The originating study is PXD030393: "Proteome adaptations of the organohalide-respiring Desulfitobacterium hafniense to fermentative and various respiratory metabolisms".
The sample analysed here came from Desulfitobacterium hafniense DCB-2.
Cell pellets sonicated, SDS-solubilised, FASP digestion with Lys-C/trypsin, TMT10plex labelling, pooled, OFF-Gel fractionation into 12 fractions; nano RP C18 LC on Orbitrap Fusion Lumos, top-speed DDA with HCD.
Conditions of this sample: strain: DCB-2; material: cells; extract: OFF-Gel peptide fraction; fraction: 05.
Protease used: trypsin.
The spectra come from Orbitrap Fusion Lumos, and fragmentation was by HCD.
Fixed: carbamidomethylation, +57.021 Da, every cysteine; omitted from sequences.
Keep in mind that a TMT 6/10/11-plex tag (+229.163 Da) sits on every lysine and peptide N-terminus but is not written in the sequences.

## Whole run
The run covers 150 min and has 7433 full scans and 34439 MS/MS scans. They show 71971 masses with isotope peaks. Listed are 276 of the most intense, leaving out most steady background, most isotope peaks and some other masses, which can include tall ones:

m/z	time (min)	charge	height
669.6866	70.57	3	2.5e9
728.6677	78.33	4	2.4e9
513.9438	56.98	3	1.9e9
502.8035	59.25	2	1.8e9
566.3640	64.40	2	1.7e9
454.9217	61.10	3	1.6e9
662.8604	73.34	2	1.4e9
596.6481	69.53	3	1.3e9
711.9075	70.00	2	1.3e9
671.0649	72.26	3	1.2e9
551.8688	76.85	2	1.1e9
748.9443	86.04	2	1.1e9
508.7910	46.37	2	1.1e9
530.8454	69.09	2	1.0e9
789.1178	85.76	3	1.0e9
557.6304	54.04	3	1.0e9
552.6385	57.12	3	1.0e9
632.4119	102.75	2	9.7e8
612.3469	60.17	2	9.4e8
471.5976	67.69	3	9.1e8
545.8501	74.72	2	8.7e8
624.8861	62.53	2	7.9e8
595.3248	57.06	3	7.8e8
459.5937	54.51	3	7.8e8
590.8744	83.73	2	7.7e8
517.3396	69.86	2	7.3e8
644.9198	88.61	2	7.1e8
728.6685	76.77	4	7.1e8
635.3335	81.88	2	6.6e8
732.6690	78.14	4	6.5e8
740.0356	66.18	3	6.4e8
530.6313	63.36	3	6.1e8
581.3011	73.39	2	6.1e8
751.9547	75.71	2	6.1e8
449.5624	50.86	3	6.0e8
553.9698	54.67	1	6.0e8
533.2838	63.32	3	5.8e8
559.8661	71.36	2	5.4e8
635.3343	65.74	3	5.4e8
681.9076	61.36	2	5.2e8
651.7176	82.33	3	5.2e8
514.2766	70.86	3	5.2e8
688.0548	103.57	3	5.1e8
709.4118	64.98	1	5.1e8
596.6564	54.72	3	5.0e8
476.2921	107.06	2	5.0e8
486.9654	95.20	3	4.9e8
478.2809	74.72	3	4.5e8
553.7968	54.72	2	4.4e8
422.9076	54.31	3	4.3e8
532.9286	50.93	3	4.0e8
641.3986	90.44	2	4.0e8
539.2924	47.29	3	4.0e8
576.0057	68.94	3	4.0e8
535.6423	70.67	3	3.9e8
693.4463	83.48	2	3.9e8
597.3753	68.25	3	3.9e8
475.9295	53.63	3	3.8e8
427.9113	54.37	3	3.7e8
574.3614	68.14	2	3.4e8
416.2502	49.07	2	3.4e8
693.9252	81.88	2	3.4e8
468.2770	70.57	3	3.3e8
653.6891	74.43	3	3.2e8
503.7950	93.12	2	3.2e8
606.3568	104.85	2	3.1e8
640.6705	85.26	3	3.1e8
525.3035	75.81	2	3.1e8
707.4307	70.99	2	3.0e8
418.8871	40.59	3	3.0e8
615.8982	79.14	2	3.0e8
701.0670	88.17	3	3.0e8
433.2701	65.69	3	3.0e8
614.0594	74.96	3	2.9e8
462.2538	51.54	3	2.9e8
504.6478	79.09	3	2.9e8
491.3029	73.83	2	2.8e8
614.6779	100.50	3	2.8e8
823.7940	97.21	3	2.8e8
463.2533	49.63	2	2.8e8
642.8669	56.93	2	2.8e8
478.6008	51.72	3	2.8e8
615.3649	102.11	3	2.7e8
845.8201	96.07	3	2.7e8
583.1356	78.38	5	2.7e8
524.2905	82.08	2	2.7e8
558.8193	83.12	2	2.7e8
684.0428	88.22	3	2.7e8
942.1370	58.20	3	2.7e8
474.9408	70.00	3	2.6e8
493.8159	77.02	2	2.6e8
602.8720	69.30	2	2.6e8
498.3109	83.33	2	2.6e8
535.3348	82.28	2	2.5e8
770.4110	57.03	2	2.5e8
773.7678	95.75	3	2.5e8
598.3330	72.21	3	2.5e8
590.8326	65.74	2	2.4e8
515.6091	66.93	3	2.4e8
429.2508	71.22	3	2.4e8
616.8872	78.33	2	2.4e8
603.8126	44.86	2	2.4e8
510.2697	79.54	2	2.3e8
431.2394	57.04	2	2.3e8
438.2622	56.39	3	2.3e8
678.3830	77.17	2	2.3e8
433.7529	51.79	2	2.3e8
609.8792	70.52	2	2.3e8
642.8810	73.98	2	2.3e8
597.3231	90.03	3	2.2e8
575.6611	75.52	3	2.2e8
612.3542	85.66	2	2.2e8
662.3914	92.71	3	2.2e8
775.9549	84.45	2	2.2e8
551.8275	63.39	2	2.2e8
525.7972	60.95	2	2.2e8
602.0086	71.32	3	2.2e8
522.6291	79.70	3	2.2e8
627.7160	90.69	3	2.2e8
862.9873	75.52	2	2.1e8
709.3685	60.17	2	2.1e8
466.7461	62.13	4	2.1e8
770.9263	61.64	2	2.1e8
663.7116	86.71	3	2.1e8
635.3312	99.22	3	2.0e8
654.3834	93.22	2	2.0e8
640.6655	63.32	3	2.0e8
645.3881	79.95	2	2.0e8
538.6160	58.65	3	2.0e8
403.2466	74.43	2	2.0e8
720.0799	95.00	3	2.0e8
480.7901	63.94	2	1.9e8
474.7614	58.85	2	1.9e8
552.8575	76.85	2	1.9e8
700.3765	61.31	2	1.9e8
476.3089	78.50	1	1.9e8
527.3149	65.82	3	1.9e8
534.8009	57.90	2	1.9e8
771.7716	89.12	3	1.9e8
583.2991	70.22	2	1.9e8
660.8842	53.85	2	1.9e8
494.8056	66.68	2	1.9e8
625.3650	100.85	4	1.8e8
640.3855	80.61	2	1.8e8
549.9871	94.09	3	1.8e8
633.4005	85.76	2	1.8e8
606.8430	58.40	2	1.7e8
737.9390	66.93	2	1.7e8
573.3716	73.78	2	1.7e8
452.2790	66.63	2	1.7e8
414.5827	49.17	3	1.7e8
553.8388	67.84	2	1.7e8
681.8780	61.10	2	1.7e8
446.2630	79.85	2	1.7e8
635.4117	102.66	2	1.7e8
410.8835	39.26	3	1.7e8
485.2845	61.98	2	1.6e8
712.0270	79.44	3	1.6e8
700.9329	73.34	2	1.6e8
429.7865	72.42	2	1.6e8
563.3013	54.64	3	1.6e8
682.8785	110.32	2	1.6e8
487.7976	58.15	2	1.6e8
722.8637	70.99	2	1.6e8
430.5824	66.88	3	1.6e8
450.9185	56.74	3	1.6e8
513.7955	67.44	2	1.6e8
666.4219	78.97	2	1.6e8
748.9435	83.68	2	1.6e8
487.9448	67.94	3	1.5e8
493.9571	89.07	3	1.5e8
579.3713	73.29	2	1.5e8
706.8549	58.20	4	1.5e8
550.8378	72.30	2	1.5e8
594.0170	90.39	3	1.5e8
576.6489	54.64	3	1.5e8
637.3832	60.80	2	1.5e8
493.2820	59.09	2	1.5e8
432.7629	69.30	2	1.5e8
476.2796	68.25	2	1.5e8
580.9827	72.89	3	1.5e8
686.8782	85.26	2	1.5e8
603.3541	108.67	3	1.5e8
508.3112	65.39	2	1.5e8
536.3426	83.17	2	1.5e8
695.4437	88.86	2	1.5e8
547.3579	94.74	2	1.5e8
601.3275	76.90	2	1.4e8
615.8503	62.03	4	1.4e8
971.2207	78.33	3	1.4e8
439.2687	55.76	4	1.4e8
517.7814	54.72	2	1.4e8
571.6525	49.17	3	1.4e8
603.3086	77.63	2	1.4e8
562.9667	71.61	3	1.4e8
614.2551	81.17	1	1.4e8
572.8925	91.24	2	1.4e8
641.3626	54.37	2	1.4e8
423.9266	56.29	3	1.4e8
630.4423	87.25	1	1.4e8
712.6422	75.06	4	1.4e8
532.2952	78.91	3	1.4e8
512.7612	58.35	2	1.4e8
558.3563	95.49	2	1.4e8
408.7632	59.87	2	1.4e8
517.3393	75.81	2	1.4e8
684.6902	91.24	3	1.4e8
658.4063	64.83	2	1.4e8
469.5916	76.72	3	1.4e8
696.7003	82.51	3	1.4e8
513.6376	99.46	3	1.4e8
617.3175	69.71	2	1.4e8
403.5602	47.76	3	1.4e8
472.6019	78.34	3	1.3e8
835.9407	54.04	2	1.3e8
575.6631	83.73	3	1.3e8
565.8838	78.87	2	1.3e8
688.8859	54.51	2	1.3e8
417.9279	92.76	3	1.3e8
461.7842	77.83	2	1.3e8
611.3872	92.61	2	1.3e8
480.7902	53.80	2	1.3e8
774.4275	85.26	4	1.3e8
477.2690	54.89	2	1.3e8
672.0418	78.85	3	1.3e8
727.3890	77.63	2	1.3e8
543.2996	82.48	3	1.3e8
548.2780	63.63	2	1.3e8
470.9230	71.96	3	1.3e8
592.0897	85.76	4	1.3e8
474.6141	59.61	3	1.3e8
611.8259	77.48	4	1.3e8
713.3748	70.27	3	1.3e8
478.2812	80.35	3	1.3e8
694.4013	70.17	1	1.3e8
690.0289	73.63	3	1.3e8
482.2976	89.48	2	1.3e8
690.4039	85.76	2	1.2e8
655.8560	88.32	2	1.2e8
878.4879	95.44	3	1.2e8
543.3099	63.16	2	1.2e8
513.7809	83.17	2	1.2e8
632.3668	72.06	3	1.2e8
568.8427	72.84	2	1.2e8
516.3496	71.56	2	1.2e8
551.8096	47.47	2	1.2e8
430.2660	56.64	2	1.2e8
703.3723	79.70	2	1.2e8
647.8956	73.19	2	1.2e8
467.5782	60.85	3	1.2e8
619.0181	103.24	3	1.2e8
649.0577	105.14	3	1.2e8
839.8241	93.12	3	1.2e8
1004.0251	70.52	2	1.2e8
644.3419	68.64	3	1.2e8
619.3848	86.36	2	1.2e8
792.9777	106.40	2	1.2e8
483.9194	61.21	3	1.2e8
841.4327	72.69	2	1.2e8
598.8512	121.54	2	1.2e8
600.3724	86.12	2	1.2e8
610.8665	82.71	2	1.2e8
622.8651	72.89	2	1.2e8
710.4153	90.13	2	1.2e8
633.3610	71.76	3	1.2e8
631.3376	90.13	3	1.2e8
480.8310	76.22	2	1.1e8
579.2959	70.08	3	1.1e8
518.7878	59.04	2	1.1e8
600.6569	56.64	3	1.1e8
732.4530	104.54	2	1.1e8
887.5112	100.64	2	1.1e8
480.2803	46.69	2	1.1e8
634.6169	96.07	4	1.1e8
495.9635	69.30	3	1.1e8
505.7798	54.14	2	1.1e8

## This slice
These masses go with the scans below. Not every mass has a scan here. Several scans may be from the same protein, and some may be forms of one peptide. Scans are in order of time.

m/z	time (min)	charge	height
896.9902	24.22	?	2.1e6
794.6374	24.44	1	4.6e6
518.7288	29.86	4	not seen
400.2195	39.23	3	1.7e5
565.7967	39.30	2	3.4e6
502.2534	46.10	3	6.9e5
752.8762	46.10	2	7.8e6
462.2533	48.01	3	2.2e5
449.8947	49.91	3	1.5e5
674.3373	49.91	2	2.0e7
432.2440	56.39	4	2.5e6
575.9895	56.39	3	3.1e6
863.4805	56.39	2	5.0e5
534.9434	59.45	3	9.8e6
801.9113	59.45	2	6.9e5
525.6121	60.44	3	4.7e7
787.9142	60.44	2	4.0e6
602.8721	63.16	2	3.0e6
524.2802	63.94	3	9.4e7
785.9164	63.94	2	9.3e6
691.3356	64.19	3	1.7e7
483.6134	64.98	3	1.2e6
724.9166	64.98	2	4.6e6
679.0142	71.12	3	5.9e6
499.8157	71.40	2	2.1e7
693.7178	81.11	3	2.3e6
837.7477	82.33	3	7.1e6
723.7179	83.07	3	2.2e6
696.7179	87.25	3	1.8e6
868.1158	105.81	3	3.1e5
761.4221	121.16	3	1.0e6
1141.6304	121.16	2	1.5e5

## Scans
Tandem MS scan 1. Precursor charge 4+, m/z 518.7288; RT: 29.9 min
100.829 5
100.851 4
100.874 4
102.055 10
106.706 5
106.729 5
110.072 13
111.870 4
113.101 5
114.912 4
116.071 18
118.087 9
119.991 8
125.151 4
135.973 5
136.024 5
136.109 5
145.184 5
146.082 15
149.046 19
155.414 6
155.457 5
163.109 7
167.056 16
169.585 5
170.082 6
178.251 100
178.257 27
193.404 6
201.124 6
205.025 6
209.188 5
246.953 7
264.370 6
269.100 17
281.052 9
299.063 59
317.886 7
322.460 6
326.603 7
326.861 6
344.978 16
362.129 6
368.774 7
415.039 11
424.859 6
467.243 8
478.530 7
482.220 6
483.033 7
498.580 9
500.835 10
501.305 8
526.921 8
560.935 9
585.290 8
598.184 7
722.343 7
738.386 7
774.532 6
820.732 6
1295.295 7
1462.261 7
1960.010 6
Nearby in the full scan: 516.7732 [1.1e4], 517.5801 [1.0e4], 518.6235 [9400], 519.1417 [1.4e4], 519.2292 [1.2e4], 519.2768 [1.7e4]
Ranking: unassigned

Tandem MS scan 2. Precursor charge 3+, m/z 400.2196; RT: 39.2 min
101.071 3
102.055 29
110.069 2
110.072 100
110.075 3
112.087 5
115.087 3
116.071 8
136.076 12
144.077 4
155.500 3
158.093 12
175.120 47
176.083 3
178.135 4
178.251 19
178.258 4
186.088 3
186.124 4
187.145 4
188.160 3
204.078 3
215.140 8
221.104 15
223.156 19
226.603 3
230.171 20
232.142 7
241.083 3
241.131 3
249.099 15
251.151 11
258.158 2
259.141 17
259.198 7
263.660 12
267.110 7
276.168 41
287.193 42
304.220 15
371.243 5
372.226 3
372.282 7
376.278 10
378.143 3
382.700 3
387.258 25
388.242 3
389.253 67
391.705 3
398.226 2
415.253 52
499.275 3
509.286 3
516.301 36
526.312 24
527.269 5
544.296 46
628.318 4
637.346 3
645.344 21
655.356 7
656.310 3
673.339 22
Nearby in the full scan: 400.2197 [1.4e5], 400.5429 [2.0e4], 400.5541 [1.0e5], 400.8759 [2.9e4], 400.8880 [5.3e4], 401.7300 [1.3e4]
Ranking:
1) GQEEHITR | 99%
From: Short-chain dehydrogenase/reductase SDR (Dhaf_3341, B8G2K9)
Fragment assignments: 175.120: y(1); 276.168: y(2); 389.253: y(3); 526.312: y(4); 263.660: y(4)^2; 655.356: y(5); 287.193: b(1); 415.253: b(2); 544.296: b(3); 673.339: b(4); 158.093: y(1)-NH3; 258.158: y(2)-H2O; 259.141: y(2)-NH3; 371.243: y(3)-H2O; 372.226: y(3)-NH3; 186.124: y(3)-H2O^2; 509.286: y(4)-NH3; 637.346: y(5)-H2O; 398.226: b(2)-NH3; 527.269: b(3)-NH3; 656.310: b(4)-NH3; 259.198: a(1); 387.258: a(2); 516.301: a(3); 645.344: a(4); 187.145: internal IT-CO; 215.140: internal IT; 223.156: internal HI-CO; 249.099: internal EH-H2O; 251.151: internal HI; 267.110: internal EH; 101.071: imm(Q); 102.055: imm(E); 110.072: imm(H); 112.087: imm(R-NH3); 230.171: tag ion

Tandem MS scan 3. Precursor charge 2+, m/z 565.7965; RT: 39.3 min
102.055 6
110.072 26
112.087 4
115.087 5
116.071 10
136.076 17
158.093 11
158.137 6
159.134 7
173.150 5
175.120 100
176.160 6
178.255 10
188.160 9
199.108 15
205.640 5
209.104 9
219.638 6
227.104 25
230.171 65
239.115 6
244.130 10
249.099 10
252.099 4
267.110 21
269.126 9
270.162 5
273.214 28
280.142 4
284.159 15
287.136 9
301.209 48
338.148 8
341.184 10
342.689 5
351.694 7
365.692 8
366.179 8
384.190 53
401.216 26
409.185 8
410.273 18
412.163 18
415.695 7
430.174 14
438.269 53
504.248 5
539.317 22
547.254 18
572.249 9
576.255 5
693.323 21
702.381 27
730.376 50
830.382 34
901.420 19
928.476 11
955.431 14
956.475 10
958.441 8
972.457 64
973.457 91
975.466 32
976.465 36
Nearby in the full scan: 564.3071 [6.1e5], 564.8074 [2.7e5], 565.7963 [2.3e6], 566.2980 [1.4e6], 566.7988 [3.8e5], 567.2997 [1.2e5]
Ranking:
1) AHEYPER | 85%
From: ABC transporter related (Dhaf_4750, B8FYZ3)
Fragment assignments: 175.120: y(1); 401.216: y(3); 693.323: y(5); 830.382: y(6); 415.695: y(6)^2; 301.209: b(1); 438.269: b(2); 730.376: b(4); 365.692: b(4)^2; 956.475: b(6); 158.093: y(1)-NH3; 287.136: y(2)-NH3; 384.190: y(3)-NH3; 547.254: y(4)-NH3; 273.214: a(1); 410.273: a(2); 539.317: a(3); 702.381: a(4); 928.476: a(6); 199.108: internal PE-CO; 227.104: internal PE; 239.115: internal HE-CO; 249.099: internal HE-H2O; 267.110: internal HE; 412.163: internal HEY-H2O; 430.174: internal HEY; 102.055: imm(E); 110.072: imm(H); 112.087: imm(R-NH3); 136.076: imm(Y); 230.171: tag ion

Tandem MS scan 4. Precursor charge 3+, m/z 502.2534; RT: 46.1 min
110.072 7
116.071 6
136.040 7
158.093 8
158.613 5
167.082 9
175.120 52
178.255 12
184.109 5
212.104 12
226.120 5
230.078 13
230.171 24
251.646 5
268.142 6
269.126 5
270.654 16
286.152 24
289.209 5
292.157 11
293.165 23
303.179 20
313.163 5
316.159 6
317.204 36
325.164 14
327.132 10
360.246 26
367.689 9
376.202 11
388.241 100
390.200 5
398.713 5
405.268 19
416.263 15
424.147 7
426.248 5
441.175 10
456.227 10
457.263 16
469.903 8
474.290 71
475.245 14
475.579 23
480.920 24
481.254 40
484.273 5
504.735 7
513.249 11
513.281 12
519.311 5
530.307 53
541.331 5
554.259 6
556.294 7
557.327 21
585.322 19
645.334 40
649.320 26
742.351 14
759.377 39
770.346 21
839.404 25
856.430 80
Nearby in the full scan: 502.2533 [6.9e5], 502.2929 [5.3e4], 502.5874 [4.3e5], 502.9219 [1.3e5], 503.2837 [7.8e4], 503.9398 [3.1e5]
Ranking:
1) SANM[+15.9949]PNDNIQR | 99%
From: Probable transcriptional regulatory protein Dhaf_3629 (Dhaf_3629, B8FQV9)
Fragment assignments: 175.120: y(1); 303.179: y(2); 416.263: y(3); 530.307: y(4); 645.334: y(5); 759.377: y(6); 856.430: y(7); 317.204: b(1); 388.241: b(2); 649.320: b(4); 158.093: y(1)-NH3; 286.152: y(2)-NH3; 513.281: y(4)-NH3; 742.351: y(6)-NH3; 839.404: y(7)-NH3; 484.273: b(3)-H2O; 585.322: b(4)-CH4SO; 289.209: a(1); 360.246: a(2); 474.290: a(3); 480.920: p-CH4SO^3; 184.109: internal PN-CO; 212.104: internal PN; 230.078: internal ND; 327.132: internal PND; 441.175: internal PNDN; 554.259: internal PNDNI; 230.171: tag ion; 481.254: p-CH4SO^3 M+1

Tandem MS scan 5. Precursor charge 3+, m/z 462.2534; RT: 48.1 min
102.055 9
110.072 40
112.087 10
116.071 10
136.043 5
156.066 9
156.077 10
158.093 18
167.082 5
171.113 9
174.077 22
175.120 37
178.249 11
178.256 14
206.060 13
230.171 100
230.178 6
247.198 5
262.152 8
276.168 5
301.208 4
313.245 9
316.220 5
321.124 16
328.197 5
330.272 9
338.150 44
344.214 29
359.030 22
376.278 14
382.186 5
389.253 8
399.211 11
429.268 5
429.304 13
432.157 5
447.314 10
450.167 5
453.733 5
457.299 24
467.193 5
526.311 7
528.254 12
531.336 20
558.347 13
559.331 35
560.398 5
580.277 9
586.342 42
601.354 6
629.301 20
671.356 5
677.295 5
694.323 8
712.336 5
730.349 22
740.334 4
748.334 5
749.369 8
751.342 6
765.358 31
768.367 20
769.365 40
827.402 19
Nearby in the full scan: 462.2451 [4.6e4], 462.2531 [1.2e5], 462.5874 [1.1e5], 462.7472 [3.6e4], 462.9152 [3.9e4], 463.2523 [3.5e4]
Against scan 2, this peptide measures about 186.10 Da heavier. Shared peaks include that scan's y(1), y(2), y(3) and y(4). Shifted by that mass: scan 2's b(2) to 601.354 (b(4) here).
Ranking:
1) VSGQEEHITR | 70%
From: Short-chain dehydrogenase/reductase SDR (Dhaf_3341, B8G2K9), if the peptide is right
Fragment assignments: 175.120: y(1); 276.168: y(2); 389.253: y(3); 526.311: y(4); 601.354: b(4); 158.093: y(1)-NH3; 102.055: imm(E); 110.072: imm(H); 112.087: imm(R-NH3); 230.171: tag ion

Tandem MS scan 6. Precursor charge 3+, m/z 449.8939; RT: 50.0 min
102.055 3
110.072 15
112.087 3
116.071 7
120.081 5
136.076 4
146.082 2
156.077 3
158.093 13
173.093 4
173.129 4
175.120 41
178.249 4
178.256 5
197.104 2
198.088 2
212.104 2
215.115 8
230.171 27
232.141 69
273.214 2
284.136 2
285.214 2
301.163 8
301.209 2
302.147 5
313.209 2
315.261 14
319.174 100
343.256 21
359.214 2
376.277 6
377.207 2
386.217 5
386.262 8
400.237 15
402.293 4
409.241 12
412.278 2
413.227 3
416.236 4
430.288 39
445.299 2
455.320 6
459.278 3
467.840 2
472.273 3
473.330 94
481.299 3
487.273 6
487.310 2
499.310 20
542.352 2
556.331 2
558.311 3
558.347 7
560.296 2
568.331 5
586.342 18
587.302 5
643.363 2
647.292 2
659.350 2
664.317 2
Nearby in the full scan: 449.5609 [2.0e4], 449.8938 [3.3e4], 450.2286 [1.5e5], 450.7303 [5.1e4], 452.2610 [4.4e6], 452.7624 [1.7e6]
Ranking:
1) AGGGDPNNNFR | 90%
From: Probable transcriptional regulatory protein Dhaf_3629 (Dhaf_3629, B8FQV9)
Fragment assignments: 175.120: y(1); 664.317: y(5); 301.209: b(1); 472.273: b(4); 587.302: b(5); 158.093: y(1)-NH3; 647.292: y(5)-NH3; 273.214: a(1); 112.087: imm(R-NH3); 120.081: imm(F); 230.171: tag ion

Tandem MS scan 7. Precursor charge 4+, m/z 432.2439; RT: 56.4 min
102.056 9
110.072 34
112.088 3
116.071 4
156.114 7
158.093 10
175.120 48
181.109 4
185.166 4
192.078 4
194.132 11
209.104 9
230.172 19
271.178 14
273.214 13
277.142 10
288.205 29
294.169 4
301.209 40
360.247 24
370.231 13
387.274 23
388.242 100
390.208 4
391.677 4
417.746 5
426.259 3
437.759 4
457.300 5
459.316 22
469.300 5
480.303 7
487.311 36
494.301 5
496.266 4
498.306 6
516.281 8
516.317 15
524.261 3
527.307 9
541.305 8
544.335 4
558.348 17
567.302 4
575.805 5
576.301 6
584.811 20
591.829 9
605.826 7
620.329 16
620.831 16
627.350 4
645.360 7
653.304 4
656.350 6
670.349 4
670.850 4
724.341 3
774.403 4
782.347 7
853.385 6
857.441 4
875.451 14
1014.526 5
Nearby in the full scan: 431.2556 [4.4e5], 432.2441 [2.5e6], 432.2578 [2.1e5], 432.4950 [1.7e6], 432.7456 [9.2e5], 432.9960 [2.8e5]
Ranking:
1) ASVAHRTEEEVLR | 99%
From: 4Fe-4S ferredoxin-type domain-containing protein (Dhaf_3088, B8G050)
Fragment assignments: 175.120: y(1); 288.205: y(2); 387.274: y(3); 516.317: y(4); 645.360: y(5); 774.403: y(6); 875.451: y(7); 516.281: y(8)^2; 584.811: y(9)^2; 390.208: y(9)^3; 620.329: y(10)^2; 301.209: b(1); 388.242: b(2); 487.311: b(3); 558.348: b(4); 426.259: b(6)^2; 541.305: b(8)^2; 605.826: b(9)^2; 670.349: b(10)^2; 158.093: y(1)-NH3; 271.178: y(2)-NH3; 498.306: y(4)-H2O; 627.350: y(5)-H2O; 857.441: y(7)-H2O; 1014.526: y(8)-NH3; 575.805: y(9)-H2O^2; 576.301: y(9)-NH3^2; 370.231: b(2)-H2O; 469.300: b(3)-H2O; 417.746: b(6)-NH3^2; 273.214: a(1); 360.247: a(2); 459.316: a(3); 181.109: internal AH-CO; 209.104: internal AH; 294.169: internal HR; 524.261: internal HRTE; 102.056: imm(E); 110.072: imm(H); 112.088: imm(R-NH3); 230.172: tag ion; 620.831: y(10)^2 M+1; 670.850: b(10)^2 M+1

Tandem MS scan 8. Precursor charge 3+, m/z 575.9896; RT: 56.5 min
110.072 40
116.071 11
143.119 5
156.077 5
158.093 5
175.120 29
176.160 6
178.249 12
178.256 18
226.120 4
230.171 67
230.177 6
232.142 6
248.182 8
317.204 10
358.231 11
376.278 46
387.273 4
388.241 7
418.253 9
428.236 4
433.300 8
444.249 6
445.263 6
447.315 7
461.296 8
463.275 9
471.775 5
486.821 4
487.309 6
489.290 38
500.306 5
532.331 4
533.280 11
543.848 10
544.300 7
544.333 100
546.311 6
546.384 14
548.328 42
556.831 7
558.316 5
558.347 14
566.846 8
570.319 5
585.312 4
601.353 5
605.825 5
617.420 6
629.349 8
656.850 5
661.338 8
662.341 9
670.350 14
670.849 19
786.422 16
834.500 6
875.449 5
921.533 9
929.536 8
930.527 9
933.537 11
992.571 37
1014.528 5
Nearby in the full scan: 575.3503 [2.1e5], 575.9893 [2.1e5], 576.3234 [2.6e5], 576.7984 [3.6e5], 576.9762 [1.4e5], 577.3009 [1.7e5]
Same neutral mass as scan 7, at another charge and at about the same time. Shared peaks include scan 7's b(2), b(3), b(4), b(9)^2, b(10)^2, y(1), y(3) and y(7).
Ranking:
1) ASVAHRTEEEVLR | 99%
From: 4Fe-4S ferredoxin-type domain-containing protein (Dhaf_3088, B8G050)
Fragment assignments: 175.120: y(1); 387.273: y(3); 875.449: y(7); 388.241: b(2); 487.309: b(3); 558.347: b(4); 605.825: b(9)^2; 670.350: b(10)^2; 158.093: y(1)-NH3; 1014.528: y(8)-NH3; 661.338: b(10)-H2O^2; 110.072: imm(H); 230.171: tag ion; 670.849: b(10)^2 M+1

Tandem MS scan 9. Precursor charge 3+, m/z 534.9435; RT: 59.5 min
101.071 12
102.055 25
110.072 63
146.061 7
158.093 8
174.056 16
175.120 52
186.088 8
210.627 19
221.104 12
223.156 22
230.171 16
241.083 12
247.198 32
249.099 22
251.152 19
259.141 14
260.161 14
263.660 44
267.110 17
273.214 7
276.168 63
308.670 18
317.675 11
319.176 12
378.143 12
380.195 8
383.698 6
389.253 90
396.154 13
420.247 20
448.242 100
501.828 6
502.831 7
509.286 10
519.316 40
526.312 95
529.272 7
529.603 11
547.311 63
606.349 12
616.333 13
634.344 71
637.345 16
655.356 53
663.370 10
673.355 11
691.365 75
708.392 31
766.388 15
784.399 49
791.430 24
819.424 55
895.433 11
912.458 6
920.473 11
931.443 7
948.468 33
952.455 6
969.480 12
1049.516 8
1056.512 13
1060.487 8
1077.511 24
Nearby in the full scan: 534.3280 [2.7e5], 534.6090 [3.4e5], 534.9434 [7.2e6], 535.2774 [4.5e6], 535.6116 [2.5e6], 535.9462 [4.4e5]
Relative to scan 2, the neutral mass is about 404.17 Da heavier. Recurring here: scan 2's y(1), y(2), y(3), y(4), y(4)^2 and y(5). Shifted by that mass: scan 2's b(1) to 691.365 (b(4) here), b(2) to 819.424 (b(5) here), b(3) to 948.468 (b(6) here), b(4) to 1077.511 (b(7) here).
Ranking:
1) W[+31.9898]VSGQEEHITR | 90%
From: Short-chain dehydrogenase/reductase SDR (Dhaf_3341, B8G2K9)
Fragment assignments: 175.120: y(1); 276.168: y(2); 389.253: y(3); 526.312: y(4); 263.660: y(4)^2; 655.356: y(5); 784.399: y(6); 912.458: y(7); 969.480: y(8); 1056.512: y(9); 448.242: b(1); 547.311: b(2); 634.344: b(3); 691.365: b(4); 819.424: b(5); 948.468: b(6); 1077.511: b(7); 158.093: y(1)-NH3; 259.141: y(2)-NH3; 509.286: y(4)-NH3; 637.345: y(5)-H2O; 319.176: y(5)-H2O^2; 766.388: y(6)-H2O; 383.698: y(6)-H2O^2; 895.433: y(7)-NH3; 952.455: y(8)-NH3; 616.333: b(3)-H2O; 673.355: b(4)-H2O; 931.443: b(6)-NH3; 1060.487: b(7)-NH3; 420.247: a(1); 519.316: a(2); 606.349: a(3); 663.370: a(4); 791.430: a(5); 920.473: a(6); 1049.516: a(7); 529.272: p-NH3^3; 186.088: internal GQ; 223.156: internal HI-CO; 249.099: internal EH-H2O; 251.152: internal HI; 267.110: internal EH; 378.143: internal EEH-H2O; 380.195: internal EHI; 396.154: internal EEH; 101.071: imm(Q); 102.055: imm(E); 110.072: imm(H); 230.171: tag ion; 529.603: p-NH3^3 M+1

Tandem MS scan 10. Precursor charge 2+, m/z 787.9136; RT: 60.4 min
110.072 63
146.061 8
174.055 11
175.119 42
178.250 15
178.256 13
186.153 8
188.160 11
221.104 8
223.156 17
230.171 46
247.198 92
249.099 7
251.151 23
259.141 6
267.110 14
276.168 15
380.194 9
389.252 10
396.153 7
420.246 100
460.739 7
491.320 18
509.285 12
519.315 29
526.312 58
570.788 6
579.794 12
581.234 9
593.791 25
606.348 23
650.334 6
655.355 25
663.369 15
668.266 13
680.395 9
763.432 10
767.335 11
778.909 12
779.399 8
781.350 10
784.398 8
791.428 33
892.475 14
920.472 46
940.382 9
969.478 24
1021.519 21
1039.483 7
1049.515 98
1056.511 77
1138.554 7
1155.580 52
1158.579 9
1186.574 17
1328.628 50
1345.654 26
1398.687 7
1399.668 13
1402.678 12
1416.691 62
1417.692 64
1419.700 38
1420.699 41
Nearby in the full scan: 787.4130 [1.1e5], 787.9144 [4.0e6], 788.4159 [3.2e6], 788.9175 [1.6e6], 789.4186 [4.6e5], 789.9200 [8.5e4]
Relative to scan 9, this peptide measures about 28.00 Da lighter. Shared peaks include that scan's y(1), y(2), y(3), y(4), y(5), y(6), y(8) and y(9). Shifted by that mass: that scan's b(1) to 420.246, b(2) to 519.315, b(3) to 606.348, b(4) to 663.369, b(5) to 791.428.
Ranking:
1) W[+3.9949]VSGQEEHITR | 90%
From: Short-chain dehydrogenase/reductase SDR (Dhaf_3341, B8G2K9)
Fragment assignments: 175.119: y(1); 276.168: y(2); 389.252: y(3); 526.312: y(4); 655.355: y(5); 784.398: y(6); 969.478: y(8); 1056.511: y(9); 1155.580: y(10); 420.246: b(1); 519.315: b(2); 606.348: b(3); 663.369: b(4); 791.428: b(5); 920.472: b(6); 1049.515: b(7); 1186.574: b(8); 593.791: b(8)^2; 650.334: b(9)^2; 259.141: y(2)-NH3; 509.285: y(4)-NH3; 1039.483: y(9)-NH3; 1138.554: y(10)-NH3; 491.320: a(2); 763.432: a(5); 892.475: a(6); 1021.519: a(7); 1158.579: a(8); 778.909: p-H2O^2; 779.399: p-NH3^2; 223.156: internal HI-CO; 249.099: internal EH-H2O; 251.151: internal HI; 267.110: internal EH; 380.194: internal EHI; 396.153: internal EEH; 110.072: imm(H); 230.171: tag ion

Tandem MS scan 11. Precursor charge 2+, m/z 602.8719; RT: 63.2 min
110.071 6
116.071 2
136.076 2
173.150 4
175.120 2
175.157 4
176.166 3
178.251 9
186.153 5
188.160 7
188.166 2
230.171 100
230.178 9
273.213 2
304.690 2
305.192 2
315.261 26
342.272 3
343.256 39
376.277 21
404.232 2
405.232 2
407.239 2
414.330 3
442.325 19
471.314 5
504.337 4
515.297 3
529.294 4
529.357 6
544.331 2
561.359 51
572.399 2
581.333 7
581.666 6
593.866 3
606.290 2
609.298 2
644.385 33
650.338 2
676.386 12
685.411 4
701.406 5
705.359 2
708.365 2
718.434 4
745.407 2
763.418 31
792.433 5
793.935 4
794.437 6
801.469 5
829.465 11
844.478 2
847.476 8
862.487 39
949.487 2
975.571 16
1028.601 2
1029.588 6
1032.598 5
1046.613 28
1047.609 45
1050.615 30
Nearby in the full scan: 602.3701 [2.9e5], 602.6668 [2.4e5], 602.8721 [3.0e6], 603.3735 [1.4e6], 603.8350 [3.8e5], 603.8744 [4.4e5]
Ranking:
1) IVSDGQK | 99%
From: [methyl-Co(III) glycine betaine-specific corrinoid protein]--tetrahydrofolate methyltransferase (mtgA, Q24SP6)
Fragment assignments: 376.277: y(1); 504.337: y(2); 561.359: y(3); 676.386: y(4); 763.418: y(5); 862.487: y(6); 343.256: b(1); 442.325: b(2); 529.357: b(3); 644.385: b(4); 701.406: b(5); 829.465: b(6); 544.331: y(3)-NH3; 745.407: y(5)-H2O; 844.478: y(6)-H2O; 315.261: a(1); 414.330: a(2); 801.469: a(6); 593.866: p-H2O^2; 230.171: tag ion

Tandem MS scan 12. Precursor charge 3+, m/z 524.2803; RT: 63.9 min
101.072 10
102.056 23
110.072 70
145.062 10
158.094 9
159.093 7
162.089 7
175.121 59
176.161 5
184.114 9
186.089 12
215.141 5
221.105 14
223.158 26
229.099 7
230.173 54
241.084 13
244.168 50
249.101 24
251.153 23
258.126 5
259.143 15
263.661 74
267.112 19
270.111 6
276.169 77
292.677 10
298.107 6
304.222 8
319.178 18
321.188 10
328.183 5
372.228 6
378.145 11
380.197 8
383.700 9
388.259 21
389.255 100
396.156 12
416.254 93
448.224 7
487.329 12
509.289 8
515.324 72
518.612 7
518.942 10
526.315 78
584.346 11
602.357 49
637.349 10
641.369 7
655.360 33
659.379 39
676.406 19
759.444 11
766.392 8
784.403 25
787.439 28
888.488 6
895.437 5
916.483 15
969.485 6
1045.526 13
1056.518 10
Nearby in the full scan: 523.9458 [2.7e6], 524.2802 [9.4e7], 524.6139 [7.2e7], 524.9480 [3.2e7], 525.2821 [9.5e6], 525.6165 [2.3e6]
Relative to scan 10, this peptide measures about 3.99 Da lighter. The peaks in common include scan 10's y(1), y(2), y(3), y(4), y(5), y(6), y(8) and y(9). Moved by the same mass: that scan's b(1) to 416.254, b(2) to 515.324, b(3) to 602.357, b(4) to 659.379, b(5) to 787.439.
Ranking:
1) WVSGQEEHITR | 99%
From: Short-chain dehydrogenase/reductase SDR (Dhaf_3341, B8G2K9)
Fragment assignments: 175.121: y(1); 276.169: y(2); 389.255: y(3); 526.315: y(4); 263.661: y(4)^2; 655.360: y(5); 328.183: y(5)^2; 784.403: y(6); 969.485: y(8); 1056.518: y(9); 416.254: b(1); 515.324: b(2); 602.357: b(3); 659.379: b(4); 787.439: b(5); 916.483: b(6); 1045.526: b(7); 158.094: y(1)-NH3; 259.143: y(2)-NH3; 372.228: y(3)-NH3; 509.289: y(4)-NH3; 637.349: y(5)-H2O; 319.178: y(5)-H2O^2; 766.392: y(6)-H2O; 383.700: y(6)-H2O^2; 895.437: y(7)-NH3; 448.224: y(7)-NH3^2; 584.346: b(3)-H2O; 641.369: b(4)-H2O; 388.259: a(1); 487.329: a(2); 759.444: a(5); 888.488: a(6); 518.612: p-NH3^3; 145.062: internal SG; 186.089: internal GQ; 215.141: internal IT; 223.158: internal HI-CO; 249.101: internal EH-H2O; 251.153: internal HI; 267.112: internal EH; 378.145: internal EEH-H2O; 380.197: internal EHI; 396.156: internal EEH; 101.072: imm(Q); 102.056: imm(E); 110.072: imm(H); 159.093: imm(W); 230.173: tag ion; 518.942: p-NH3^3 M+1

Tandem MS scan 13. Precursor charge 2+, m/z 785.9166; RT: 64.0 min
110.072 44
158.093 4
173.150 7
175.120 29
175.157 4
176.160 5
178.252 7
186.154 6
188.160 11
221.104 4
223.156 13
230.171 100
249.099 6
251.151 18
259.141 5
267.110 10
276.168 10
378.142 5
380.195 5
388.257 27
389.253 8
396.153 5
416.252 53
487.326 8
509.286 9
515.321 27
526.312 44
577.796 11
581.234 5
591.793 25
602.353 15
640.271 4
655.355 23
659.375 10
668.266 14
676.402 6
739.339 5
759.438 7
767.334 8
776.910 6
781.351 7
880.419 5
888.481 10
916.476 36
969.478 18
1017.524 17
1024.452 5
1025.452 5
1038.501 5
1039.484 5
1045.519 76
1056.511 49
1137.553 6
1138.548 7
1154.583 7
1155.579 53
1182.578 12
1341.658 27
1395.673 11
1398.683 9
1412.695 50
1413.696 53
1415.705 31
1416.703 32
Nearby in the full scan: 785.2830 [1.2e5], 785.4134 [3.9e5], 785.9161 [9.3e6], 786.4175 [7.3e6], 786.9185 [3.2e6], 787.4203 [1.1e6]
The same neutral mass as scan 12, in a different charge state and at about the same time. Recurring here: scan 12's b(7), y(1), y(2), y(3), y(4), y(5), y(8) and y(9).
Ranking:
1) WVSGQEEHITR | 99%
From: Short-chain dehydrogenase/reductase SDR (Dhaf_3341, B8G2K9)
Fragment assignments: 175.120: y(1); 276.168: y(2); 389.253: y(3); 526.312: y(4); 655.355: y(5); 969.478: y(8); 1056.511: y(9); 1155.579: y(10); 416.252: b(1); 515.321: b(2); 602.353: b(3); 659.375: b(4); 916.476: b(6); 1045.519: b(7); 1182.578: b(8); 591.793: b(8)^2; 158.093: y(1)-NH3; 259.141: y(2)-NH3; 509.286: y(4)-NH3; 1038.501: y(9)-H2O; 1039.484: y(9)-NH3; 1138.548: y(10)-NH3; 388.257: a(1); 487.326: a(2); 888.481: a(6); 1017.524: a(7); 1154.583: a(8); 776.910: p-H2O^2; 223.156: internal HI-CO; 249.099: internal EH-H2O; 251.151: internal HI; 267.110: internal EH; 378.142: internal EEH-H2O; 380.195: internal EHI; 396.153: internal EEH; 110.072: imm(H); 230.171: tag ion

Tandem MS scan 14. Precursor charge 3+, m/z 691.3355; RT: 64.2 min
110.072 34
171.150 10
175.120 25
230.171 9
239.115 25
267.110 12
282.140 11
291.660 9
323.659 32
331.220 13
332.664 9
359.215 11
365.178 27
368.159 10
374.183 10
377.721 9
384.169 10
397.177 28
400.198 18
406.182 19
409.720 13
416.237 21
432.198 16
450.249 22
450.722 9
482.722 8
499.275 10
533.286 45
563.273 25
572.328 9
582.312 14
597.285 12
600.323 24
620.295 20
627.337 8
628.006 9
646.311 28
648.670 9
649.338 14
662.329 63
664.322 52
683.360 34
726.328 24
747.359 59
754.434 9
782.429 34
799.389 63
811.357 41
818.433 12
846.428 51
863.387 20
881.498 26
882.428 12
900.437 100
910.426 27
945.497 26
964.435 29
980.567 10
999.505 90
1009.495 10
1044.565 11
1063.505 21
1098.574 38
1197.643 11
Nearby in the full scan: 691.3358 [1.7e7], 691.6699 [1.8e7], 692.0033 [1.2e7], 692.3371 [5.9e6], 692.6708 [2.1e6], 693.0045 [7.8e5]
Ranking:
1) EGM[+31.9898]TMVVVTHEM[+15.9949]GFAR | 60%
2) EGMTM[+31.9898]VVVTHEM[+15.9949]GFAR | 25%
From: ABC transporter related (Dhaf_4750, B8FYZ3)
Fragment assignments, assuming the first: 175.120: y(1); 450.249: y(4); 597.285: y(5); 726.328: y(6); 863.387: y(7); 432.198: y(7)^2; 964.435: y(8); 482.722: y(8)^2; 1063.505: y(9); 359.215: b(1); 416.237: b(2); 811.357: b(5); 910.426: b(6); 1009.495: b(7); 533.286: y(5)-CH4SO; 662.329: y(6)-CH4SO; 799.389: y(7)-CH4SO; 400.198: y(7)-CH4SO^2; 900.437: y(8)-CH4SO; 450.722: y(8)-CH4SO^2; 999.505: y(9)-CH4SO; 1098.574: y(10)-CH4SO; 1197.643: y(11)-CH4SO; 331.220: a(1); 882.428: a(6); 368.159: internal THE; 110.072: imm(H); 230.171: tag ion

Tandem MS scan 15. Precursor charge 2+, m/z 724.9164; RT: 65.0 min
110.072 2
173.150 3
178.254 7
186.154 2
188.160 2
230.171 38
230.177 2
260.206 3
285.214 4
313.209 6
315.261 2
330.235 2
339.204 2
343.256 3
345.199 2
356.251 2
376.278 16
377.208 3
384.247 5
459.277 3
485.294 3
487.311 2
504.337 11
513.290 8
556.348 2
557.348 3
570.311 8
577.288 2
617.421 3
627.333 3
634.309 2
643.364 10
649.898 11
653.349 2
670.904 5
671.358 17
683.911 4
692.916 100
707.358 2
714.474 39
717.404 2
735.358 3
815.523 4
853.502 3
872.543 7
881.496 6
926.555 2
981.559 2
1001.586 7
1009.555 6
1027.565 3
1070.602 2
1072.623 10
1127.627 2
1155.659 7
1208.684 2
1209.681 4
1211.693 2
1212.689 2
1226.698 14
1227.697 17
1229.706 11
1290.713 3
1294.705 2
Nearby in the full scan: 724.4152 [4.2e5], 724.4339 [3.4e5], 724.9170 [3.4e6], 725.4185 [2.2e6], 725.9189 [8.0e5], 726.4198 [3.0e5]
Ranking:
1) M[+15.9949]AEGTPLQK | 99%
From: Short-chain dehydrogenase/reductase SDR (Dhaf_3341, B8G2K9)
Fragment assignments: 376.278: y(1); 504.337: y(2); 617.421: y(3); 714.474: y(4); 815.523: y(5); 872.543: y(6); 1001.586: y(7); 1072.623: y(8); 377.208: b(1); 577.288: b(3); 634.309: b(4); 735.358: b(5); 487.311: y(2)-NH3; 384.247: b(2)-CH4SO; 513.290: b(3)-CH4SO; 570.311: b(4)-CH4SO; 671.358: b(5)-CH4SO; 881.496: b(7)-CH4SO; 1009.555: b(8)-CH4SO; 707.358: a(5); 692.916: p-CH4SO^2; 339.204: internal PLQ; 230.171: tag ion

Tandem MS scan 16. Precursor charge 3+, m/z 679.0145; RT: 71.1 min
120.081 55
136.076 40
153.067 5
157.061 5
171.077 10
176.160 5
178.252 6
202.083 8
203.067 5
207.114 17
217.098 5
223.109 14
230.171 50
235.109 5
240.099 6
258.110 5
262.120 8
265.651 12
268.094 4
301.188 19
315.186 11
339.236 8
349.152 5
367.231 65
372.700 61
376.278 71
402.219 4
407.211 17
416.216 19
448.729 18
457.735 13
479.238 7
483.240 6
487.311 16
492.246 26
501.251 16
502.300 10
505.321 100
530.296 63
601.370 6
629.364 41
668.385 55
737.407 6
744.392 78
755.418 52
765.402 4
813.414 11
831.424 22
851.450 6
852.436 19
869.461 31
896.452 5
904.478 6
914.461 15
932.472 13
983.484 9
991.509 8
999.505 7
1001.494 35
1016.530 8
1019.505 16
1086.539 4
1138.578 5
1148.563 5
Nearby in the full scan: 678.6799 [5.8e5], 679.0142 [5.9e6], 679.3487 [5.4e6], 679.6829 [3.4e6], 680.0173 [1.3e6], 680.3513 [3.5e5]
Ranking:
1) HYVDSTSFNSYEK | 99%
From: Aromatic acid exporter family member 1 (Dhaf_2854, B8FXF8)
Fragment assignments: 376.278: y(1); 505.321: y(2); 668.385: y(3); 755.418: y(4); 869.461: y(5); 1016.530: y(6); 367.231: b(1); 530.296: b(2); 265.651: b(2)^2; 629.364: b(3); 315.186: b(3)^2; 744.392: b(4); 372.700: b(4)^2; 831.424: b(5); 416.216: b(5)^2; 932.472: b(6); 1019.505: b(7); 487.311: y(2)-H2O; 737.407: y(4)-H2O; 851.450: y(5)-H2O; 852.436: y(5)-NH3; 999.505: y(6)-NH3; 1086.539: y(7)-NH3; 813.414: b(5)-H2O; 407.211: b(5)-H2O^2; 914.461: b(6)-H2O; 457.735: b(6)-H2O^2; 1001.494: b(7)-H2O; 501.251: b(7)-H2O^2; 1148.563: b(8)-H2O; 339.236: a(1); 502.300: a(2); 601.370: a(3); 904.478: a(6); 991.509: a(7); 202.083: internal NS; 203.067: internal DS; 207.114: internal SF-CO; 217.098: internal SF-H2O; 235.109: internal SF; 262.120: internal FN; 349.152: internal SFN; 120.081: imm(F); 136.076: imm(Y); 230.171: tag ion

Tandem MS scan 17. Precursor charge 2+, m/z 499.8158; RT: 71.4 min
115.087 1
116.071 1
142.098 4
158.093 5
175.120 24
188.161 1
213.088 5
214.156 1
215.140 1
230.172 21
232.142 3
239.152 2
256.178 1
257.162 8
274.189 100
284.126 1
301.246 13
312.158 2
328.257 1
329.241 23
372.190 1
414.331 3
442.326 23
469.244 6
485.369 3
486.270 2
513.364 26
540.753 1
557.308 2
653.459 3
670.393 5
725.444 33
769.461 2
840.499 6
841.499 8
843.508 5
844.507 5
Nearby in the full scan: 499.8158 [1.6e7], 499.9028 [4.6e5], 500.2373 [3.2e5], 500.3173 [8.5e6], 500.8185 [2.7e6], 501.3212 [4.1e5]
Ranking:
1) VLAPDVR | 98%
From: Short-chain dehydrogenase/reductase SDR (Dhaf_3341, B8G2K9)
Fragment assignments: 175.120: y(1); 274.189: y(2); 486.270: y(4); 557.308: y(5); 670.393: y(6); 329.241: b(1); 442.326: b(2); 513.364: b(3); 725.444: b(5); 158.093: y(1)-NH3; 256.178: y(2)-H2O; 257.162: y(2)-NH3; 372.190: y(3)-NH3; 469.244: y(4)-NH3; 301.246: a(1); 414.331: a(2); 485.369: a(3); 213.088: internal PD; 284.126: internal APD; 312.158: internal PDV; 230.172: tag ion

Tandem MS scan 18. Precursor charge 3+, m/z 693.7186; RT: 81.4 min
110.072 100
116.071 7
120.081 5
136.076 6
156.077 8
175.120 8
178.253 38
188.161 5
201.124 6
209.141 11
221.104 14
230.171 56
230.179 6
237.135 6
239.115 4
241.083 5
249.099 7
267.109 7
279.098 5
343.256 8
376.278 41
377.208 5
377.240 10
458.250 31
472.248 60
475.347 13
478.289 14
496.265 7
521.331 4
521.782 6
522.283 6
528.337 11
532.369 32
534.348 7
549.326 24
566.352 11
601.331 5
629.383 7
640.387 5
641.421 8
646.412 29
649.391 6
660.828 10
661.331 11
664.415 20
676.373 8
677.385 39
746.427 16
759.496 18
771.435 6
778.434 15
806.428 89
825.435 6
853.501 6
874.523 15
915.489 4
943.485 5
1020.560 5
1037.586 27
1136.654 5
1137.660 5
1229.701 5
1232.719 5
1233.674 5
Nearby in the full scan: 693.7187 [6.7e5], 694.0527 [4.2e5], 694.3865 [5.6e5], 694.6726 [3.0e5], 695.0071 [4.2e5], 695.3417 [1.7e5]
Ranking:
1) FTAQQ[+0.9840]HVYDINGVK | 98%
From: [methyl-Co(III) glycine betaine-specific corrinoid protein]--tetrahydrofolate methyltransferase (mtgA, Q24SP6)
Fragment assignments: 376.278: y(1); 475.347: y(2); 532.369: y(3); 646.412: y(4); 759.496: y(5); 874.523: y(6); 1037.586: y(7); 1136.654: y(8); 377.240: b(1); 478.289: b(2); 549.326: b(3); 677.385: b(4); 806.428: b(5); 943.485: b(6); 472.248: b(6)^2; 521.782: b(7)^2; 660.828: b(9)^2; 629.383: y(4)-NH3; 1020.560: y(7)-NH3; 521.331: a(3); 649.391: a(4); 778.434: a(5); 915.489: a(6); 209.141: internal HV-CO; 237.135: internal HV; 239.115: internal Q[+0.9840]H-CO; 267.109: internal Q[+0.9840]H; 279.098: internal YD; 110.072: imm(H); 120.081: imm(F); 136.076: imm(Y); 230.171: tag ion; 522.283: b(7)^2 M+1; 661.331: b(9)^2 M+1; 1137.660: y(8) M+1

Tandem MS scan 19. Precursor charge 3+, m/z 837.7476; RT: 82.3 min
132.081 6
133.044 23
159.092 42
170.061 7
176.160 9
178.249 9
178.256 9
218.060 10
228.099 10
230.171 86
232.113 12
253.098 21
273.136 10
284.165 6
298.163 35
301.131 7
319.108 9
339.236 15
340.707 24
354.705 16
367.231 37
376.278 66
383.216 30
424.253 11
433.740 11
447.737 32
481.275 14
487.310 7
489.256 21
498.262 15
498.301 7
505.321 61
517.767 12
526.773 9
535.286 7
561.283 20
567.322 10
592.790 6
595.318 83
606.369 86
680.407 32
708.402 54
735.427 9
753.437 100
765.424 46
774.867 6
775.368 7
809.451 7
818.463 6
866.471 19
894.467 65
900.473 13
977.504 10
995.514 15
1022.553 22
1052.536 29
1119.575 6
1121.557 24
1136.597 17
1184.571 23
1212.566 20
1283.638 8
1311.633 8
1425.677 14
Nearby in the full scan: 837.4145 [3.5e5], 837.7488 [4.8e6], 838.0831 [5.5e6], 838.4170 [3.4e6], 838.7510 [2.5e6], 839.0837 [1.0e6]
Ranking:
1) HGGNLGETGCVNWM[+15.9949]FTEK | 99%
From: Probable transcriptional regulatory protein Dhaf_3629 (Dhaf_3629, B8FQV9)
Fragment assignments: 376.278: y(1); 505.321: y(2); 606.369: y(3); 753.437: y(4); 900.473: y(5); 367.231: b(1); 424.253: b(2); 481.275: b(3); 595.318: b(4); 298.163: b(4)^2; 708.402: b(5); 354.705: b(5)^2; 765.424: b(6); 383.216: b(6)^2; 894.467: b(7); 447.737: b(7)^2; 995.514: b(8); 498.262: b(8)^2; 1052.536: b(9); 526.773: b(9)^2; 1212.566: b(10); 1311.633: b(11); 1425.677: b(12); 487.310: y(2)-H2O; 735.427: y(4)-H2O; 1022.553: y(6)-CH4SO; 1136.597: y(7)-CH4SO; 977.504: b(8)-H2O; 489.256: b(8)-H2O^2; 517.767: b(9)-H2O^2; 339.236: a(1); 567.322: a(4); 680.407: a(5); 866.471: a(7); 1184.571: a(10); 1283.638: a(11); 218.060: internal GC; 273.136: internal NW-CO; 301.131: internal NW; 319.108: internal TGC; 133.044: imm(C(cam)); 159.092: imm(W); 230.171: tag ion

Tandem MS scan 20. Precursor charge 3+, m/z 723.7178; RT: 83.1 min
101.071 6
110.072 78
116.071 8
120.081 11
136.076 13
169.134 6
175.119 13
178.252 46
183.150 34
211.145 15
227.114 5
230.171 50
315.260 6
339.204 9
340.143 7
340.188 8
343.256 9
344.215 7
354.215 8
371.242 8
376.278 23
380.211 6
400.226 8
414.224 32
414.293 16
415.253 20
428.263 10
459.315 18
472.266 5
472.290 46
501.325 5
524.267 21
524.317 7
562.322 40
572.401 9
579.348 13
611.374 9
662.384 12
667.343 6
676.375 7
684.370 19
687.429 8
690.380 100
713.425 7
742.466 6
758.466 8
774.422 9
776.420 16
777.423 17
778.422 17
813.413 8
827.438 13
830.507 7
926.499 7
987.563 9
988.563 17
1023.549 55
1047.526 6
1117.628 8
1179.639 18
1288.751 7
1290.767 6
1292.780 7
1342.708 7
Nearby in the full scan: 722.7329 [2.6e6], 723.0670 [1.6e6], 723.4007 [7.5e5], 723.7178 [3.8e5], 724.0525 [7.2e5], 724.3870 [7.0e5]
Ranking:
1) NAFQHYGVPIEPDTPVR | 99%
From: UvrABC system protein A (Dhaf_2265, B8FST5)
Fragment assignments: 175.119: y(1); 371.242: y(3); 472.290: y(4); 684.370: y(6); 813.413: y(7); 926.499: y(8); 1023.549: y(9); 1179.639: y(11); 1342.708: y(12); 344.215: b(1); 415.253: b(2); 562.322: b(3); 690.380: b(4); 827.438: b(5); 414.224: b(5)^2; 1047.526: b(7); 524.267: b(7)^2; 354.215: y(3)-NH3; 667.343: y(6)-NH3; 662.384: a(4); 183.150: internal PI-CO; 211.145: internal PI; 340.188: internal PIE; 101.071: imm(Q); 110.072: imm(H); 120.081: imm(F); 136.076: imm(Y); 230.171: tag ion

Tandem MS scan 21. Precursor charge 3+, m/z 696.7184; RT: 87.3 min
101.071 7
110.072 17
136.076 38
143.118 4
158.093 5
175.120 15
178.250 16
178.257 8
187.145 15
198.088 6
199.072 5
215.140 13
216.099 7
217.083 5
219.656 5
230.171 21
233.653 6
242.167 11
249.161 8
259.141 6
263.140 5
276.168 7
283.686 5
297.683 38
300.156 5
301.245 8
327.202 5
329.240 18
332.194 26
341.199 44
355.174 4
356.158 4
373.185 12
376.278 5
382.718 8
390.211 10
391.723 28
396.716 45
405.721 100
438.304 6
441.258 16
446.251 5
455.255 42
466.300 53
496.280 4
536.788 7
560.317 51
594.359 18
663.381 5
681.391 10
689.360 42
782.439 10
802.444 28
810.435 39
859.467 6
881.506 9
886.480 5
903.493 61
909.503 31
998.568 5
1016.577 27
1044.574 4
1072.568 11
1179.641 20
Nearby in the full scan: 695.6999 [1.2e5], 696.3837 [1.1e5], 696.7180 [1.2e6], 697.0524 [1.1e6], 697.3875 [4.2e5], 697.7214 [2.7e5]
Ranking:
1) VHQSEVYLTLEGINTR | 99%
From: Ribosome maturation factor RimM (rimM, Q24UA8)
Fragment assignments: 175.120: y(1); 276.168: y(2); 390.211: y(3); 560.317: y(5); 689.360: y(6); 802.444: y(7); 903.493: y(8); 1016.577: y(9); 1179.641: y(10); 329.240: b(1); 466.300: b(2); 233.653: b(2)^2; 594.359: b(3); 297.683: b(3)^2; 681.391: b(4); 341.199: b(4)^2; 810.435: b(5); 405.721: b(5)^2; 909.503: b(6); 455.255: b(6)^2; 1072.568: b(7); 536.788: b(7)^2; 158.093: y(1)-NH3; 259.141: y(2)-NH3; 373.185: y(3)-NH3; 998.568: y(9)-H2O; 663.381: b(4)-H2O; 332.194: b(4)-H2O^2; 396.716: b(5)-H2O^2; 446.251: b(6)-H2O^2; 301.245: a(1); 438.304: a(2); 782.439: a(5); 881.506: a(6); 1044.574: p^2; 187.145: internal LT-CO; 198.088: internal QS-H2O; 199.072: internal SE-H2O; 215.140: internal LT; 216.099: internal QS; 217.083: internal SE; 263.140: internal VY; 300.156: internal LEG; 101.071: imm(Q); 110.072: imm(H); 136.076: imm(Y); 230.171: tag ion

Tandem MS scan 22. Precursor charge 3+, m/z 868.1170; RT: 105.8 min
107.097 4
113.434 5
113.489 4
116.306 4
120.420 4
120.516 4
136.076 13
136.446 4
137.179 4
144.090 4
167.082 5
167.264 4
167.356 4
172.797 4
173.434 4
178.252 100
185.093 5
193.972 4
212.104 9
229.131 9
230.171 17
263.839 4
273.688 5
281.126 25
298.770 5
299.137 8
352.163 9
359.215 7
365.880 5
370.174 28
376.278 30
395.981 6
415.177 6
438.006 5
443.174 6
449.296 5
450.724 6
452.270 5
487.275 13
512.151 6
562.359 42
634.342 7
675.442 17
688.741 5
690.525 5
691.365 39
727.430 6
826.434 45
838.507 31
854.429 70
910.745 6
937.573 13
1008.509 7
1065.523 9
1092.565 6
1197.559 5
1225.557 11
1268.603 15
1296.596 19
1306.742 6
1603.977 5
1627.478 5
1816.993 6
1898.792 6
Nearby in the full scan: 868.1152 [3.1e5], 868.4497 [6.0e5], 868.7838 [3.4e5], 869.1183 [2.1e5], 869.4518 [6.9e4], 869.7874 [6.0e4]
Ranking:
1) EQFGYPGGCAPSNAVYLWK | 99%
From: [methyl-Co(III) glycine betaine-specific corrinoid protein]--tetrahydrofolate methyltransferase (mtgA, Q24SP6)
Fragment assignments: 376.278: y(1); 562.359: y(2); 675.442: y(3); 838.507: y(4); 937.573: y(5); 1306.742: y(9); 826.434: y(13)^2; 359.215: b(1); 487.275: b(2); 634.342: b(3); 691.365: b(4); 854.429: b(5); 1008.509: b(7); 1065.523: b(8); 1225.557: b(9); 1296.596: b(10); 1197.559: a(9); 1268.603: a(10); 167.082: internal PS-H2O; 185.093: internal PS; 212.104: internal PGG; 281.126: internal PSN-H2O; 299.137: internal PSN; 370.174: internal APSN; 443.174: internal PGGCA; 136.076: imm(Y); 230.171: tag ion

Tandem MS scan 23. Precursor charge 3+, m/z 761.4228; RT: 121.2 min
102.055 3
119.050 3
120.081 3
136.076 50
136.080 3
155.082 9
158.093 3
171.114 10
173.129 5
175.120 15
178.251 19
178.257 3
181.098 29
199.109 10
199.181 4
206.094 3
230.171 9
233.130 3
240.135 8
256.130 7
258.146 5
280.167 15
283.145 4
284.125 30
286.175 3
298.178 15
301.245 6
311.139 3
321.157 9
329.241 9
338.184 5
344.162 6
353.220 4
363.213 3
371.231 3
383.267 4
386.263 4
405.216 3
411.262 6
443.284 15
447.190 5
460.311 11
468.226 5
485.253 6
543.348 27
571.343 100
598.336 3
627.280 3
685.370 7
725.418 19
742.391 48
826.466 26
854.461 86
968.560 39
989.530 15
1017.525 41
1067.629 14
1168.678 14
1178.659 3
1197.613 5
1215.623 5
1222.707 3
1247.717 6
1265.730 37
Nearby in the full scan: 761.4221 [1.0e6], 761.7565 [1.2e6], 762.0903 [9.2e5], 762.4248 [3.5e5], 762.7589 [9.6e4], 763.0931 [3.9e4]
Ranking:
1) VGGQPGEYPTVLIGSIFYR | 99%
From: [methyl-Co(III) glycine betaine-specific corrinoid protein]--tetrahydrofolate methyltransferase (mtgA, Q24SP6)
Fragment assignments: 175.120: y(1); 338.184: y(2); 485.253: y(3); 598.336: y(4); 685.370: y(5); 742.391: y(6); 968.560: y(8); 1067.629: y(9); 1168.678: y(10); 1265.730: y(11); 329.241: b(1); 386.263: b(2); 443.284: b(3); 571.343: b(4); 725.418: b(6); 854.461: b(7); 1017.525: b(8); 1215.623: b(10); 158.093: y(1)-NH3; 321.157: y(2)-NH3; 468.226: y(3)-NH3; 1247.717: y(11)-H2O; 1197.613: b(10)-H2O; 301.245: a(1); 543.348: a(4); 826.466: a(7); 989.530: a(8); 155.082: internal PG; 171.114: internal IG; 181.098: internal PT-H2O; 199.109: internal PT; 240.135: internal IGS-H2O; 258.146: internal IGS; 280.167: internal PTV-H2O; 283.145: internal FY-CO; 284.125: internal PGE; 298.178: internal PTV; 311.139: internal FY; 371.231: internal LIGS; 383.267: internal VLIG; 405.216: internal GSIF; 411.262: internal PTVL; 447.190: internal PGEY; 102.055: imm(E); 120.081: imm(F); 136.076: imm(Y); 230.171: tag ion

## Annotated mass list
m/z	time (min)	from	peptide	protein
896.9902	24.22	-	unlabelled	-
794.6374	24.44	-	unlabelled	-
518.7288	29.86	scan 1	unlabelled	-
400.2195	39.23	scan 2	GQEEHITR	Short-chain dehydrogenase/reductase SDR (B8G2K9)
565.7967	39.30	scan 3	AHEYPER	ABC transporter related (B8FYZ3)
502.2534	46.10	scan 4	SANM[+15.9949]PNDNIQR	Dhaf_3629
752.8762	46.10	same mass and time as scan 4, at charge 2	SANM[+15.9949]PNDNIQR	Dhaf_3629
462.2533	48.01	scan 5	VSGQEEHITR (uncertain)	Short-chain dehydrogenase/reductase SDR (B8G2K9), if the peptide is right
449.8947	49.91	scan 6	AGGGDPNNNFR	Dhaf_3629
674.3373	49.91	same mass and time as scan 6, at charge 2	AGGGDPNNNFR	Dhaf_3629
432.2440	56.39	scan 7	ASVAHRTEEEVLR	4Fe-4S ferredoxin-type domain-containing protein (B8G050)
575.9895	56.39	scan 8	ASVAHRTEEEVLR	4Fe-4S ferredoxin-type domain-containing protein (B8G050)
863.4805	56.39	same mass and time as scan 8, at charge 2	ASVAHRTEEEVLR	4Fe-4S ferredoxin-type domain-containing protein (B8G050)
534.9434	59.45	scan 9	W[+31.9898]VSGQEEHITR	Short-chain dehydrogenase/reductase SDR (B8G2K9)
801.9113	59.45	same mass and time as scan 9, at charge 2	W[+31.9898]VSGQEEHITR	Short-chain dehydrogenase/reductase SDR (B8G2K9)
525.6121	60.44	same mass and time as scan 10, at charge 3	W[+3.9949]VSGQEEHITR	Short-chain dehydrogenase/reductase SDR (B8G2K9)
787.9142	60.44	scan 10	W[+3.9949]VSGQEEHITR	Short-chain dehydrogenase/reductase SDR (B8G2K9)
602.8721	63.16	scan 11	IVSDGQK	mtgA
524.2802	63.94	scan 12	WVSGQEEHITR	Short-chain dehydrogenase/reductase SDR (B8G2K9)
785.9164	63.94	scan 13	WVSGQEEHITR	Short-chain dehydrogenase/reductase SDR (B8G2K9)
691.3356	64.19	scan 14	EGM[+31.9898]TMVVVTHEM[+15.9949]GFAR (site uncertain)	ABC transporter related (B8FYZ3)
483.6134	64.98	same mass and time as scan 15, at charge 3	M[+15.9949]AEGTPLQK	Short-chain dehydrogenase/reductase SDR (B8G2K9)
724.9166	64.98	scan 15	M[+15.9949]AEGTPLQK	Short-chain dehydrogenase/reductase SDR (B8G2K9)
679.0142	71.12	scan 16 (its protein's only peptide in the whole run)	HYVDSTSFNSYEK	Aromatic acid exporter family member 1 (B8FXF8) (rests on one peptide)
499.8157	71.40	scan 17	VLAPDVR	Short-chain dehydrogenase/reductase SDR (B8G2K9)
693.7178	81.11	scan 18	FTAQQ[+0.9840]HVYDINGVK	mtgA
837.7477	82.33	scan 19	HGGNLGETGCVNWM[+15.9949]FTEK	Dhaf_3629
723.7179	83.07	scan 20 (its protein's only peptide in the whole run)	NAFQHYGVPIEPDTPVR	UvrABC system protein A (B8FST5) (rests on one peptide)
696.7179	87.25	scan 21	VHQSEVYLTLEGINTR	rimM
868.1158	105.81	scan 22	EQFGYPGGCAPSNAVYLWK	mtgA
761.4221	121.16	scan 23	VGGQPGEYPTVLIGSIFYR	mtgA
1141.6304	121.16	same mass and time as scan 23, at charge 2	VGGQPGEYPTVLIGSIFYR	mtgA

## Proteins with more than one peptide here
- Scans 2, 9, 10, 12, 13, 15 and 17: 4 peptides of Short-chain dehydrogenase/reductase SDR (Dhaf_3341, B8G2K9). These scans cover residues 173-179 and 192-211 of its 245 residues. Scan 5 may belong here too.
- Scans 3 and 14: 2 peptides of ABC transporter related (Dhaf_4750, B8FYZ3). These scans cover residues 129-135 and 184-199 of its 239 residues.
- Scans 4, 6 and 19: 3 peptides of Probable transcriptional regulatory protein Dhaf_3629 (Dhaf_3629, B8FQV9). These scans cover residues 38-48, 58-68 and 120-137 of its 252 residues.
- Scans 11, 18, 22 and 23: 4 peptides of [methyl-Co(III) glycine betaine-specific corrinoid protein]--tetrahydrofolate methyltransferase (mtgA, Q24SP6). These scans cover residues 4-36, 40-46 and 215-233 of its 306 residues.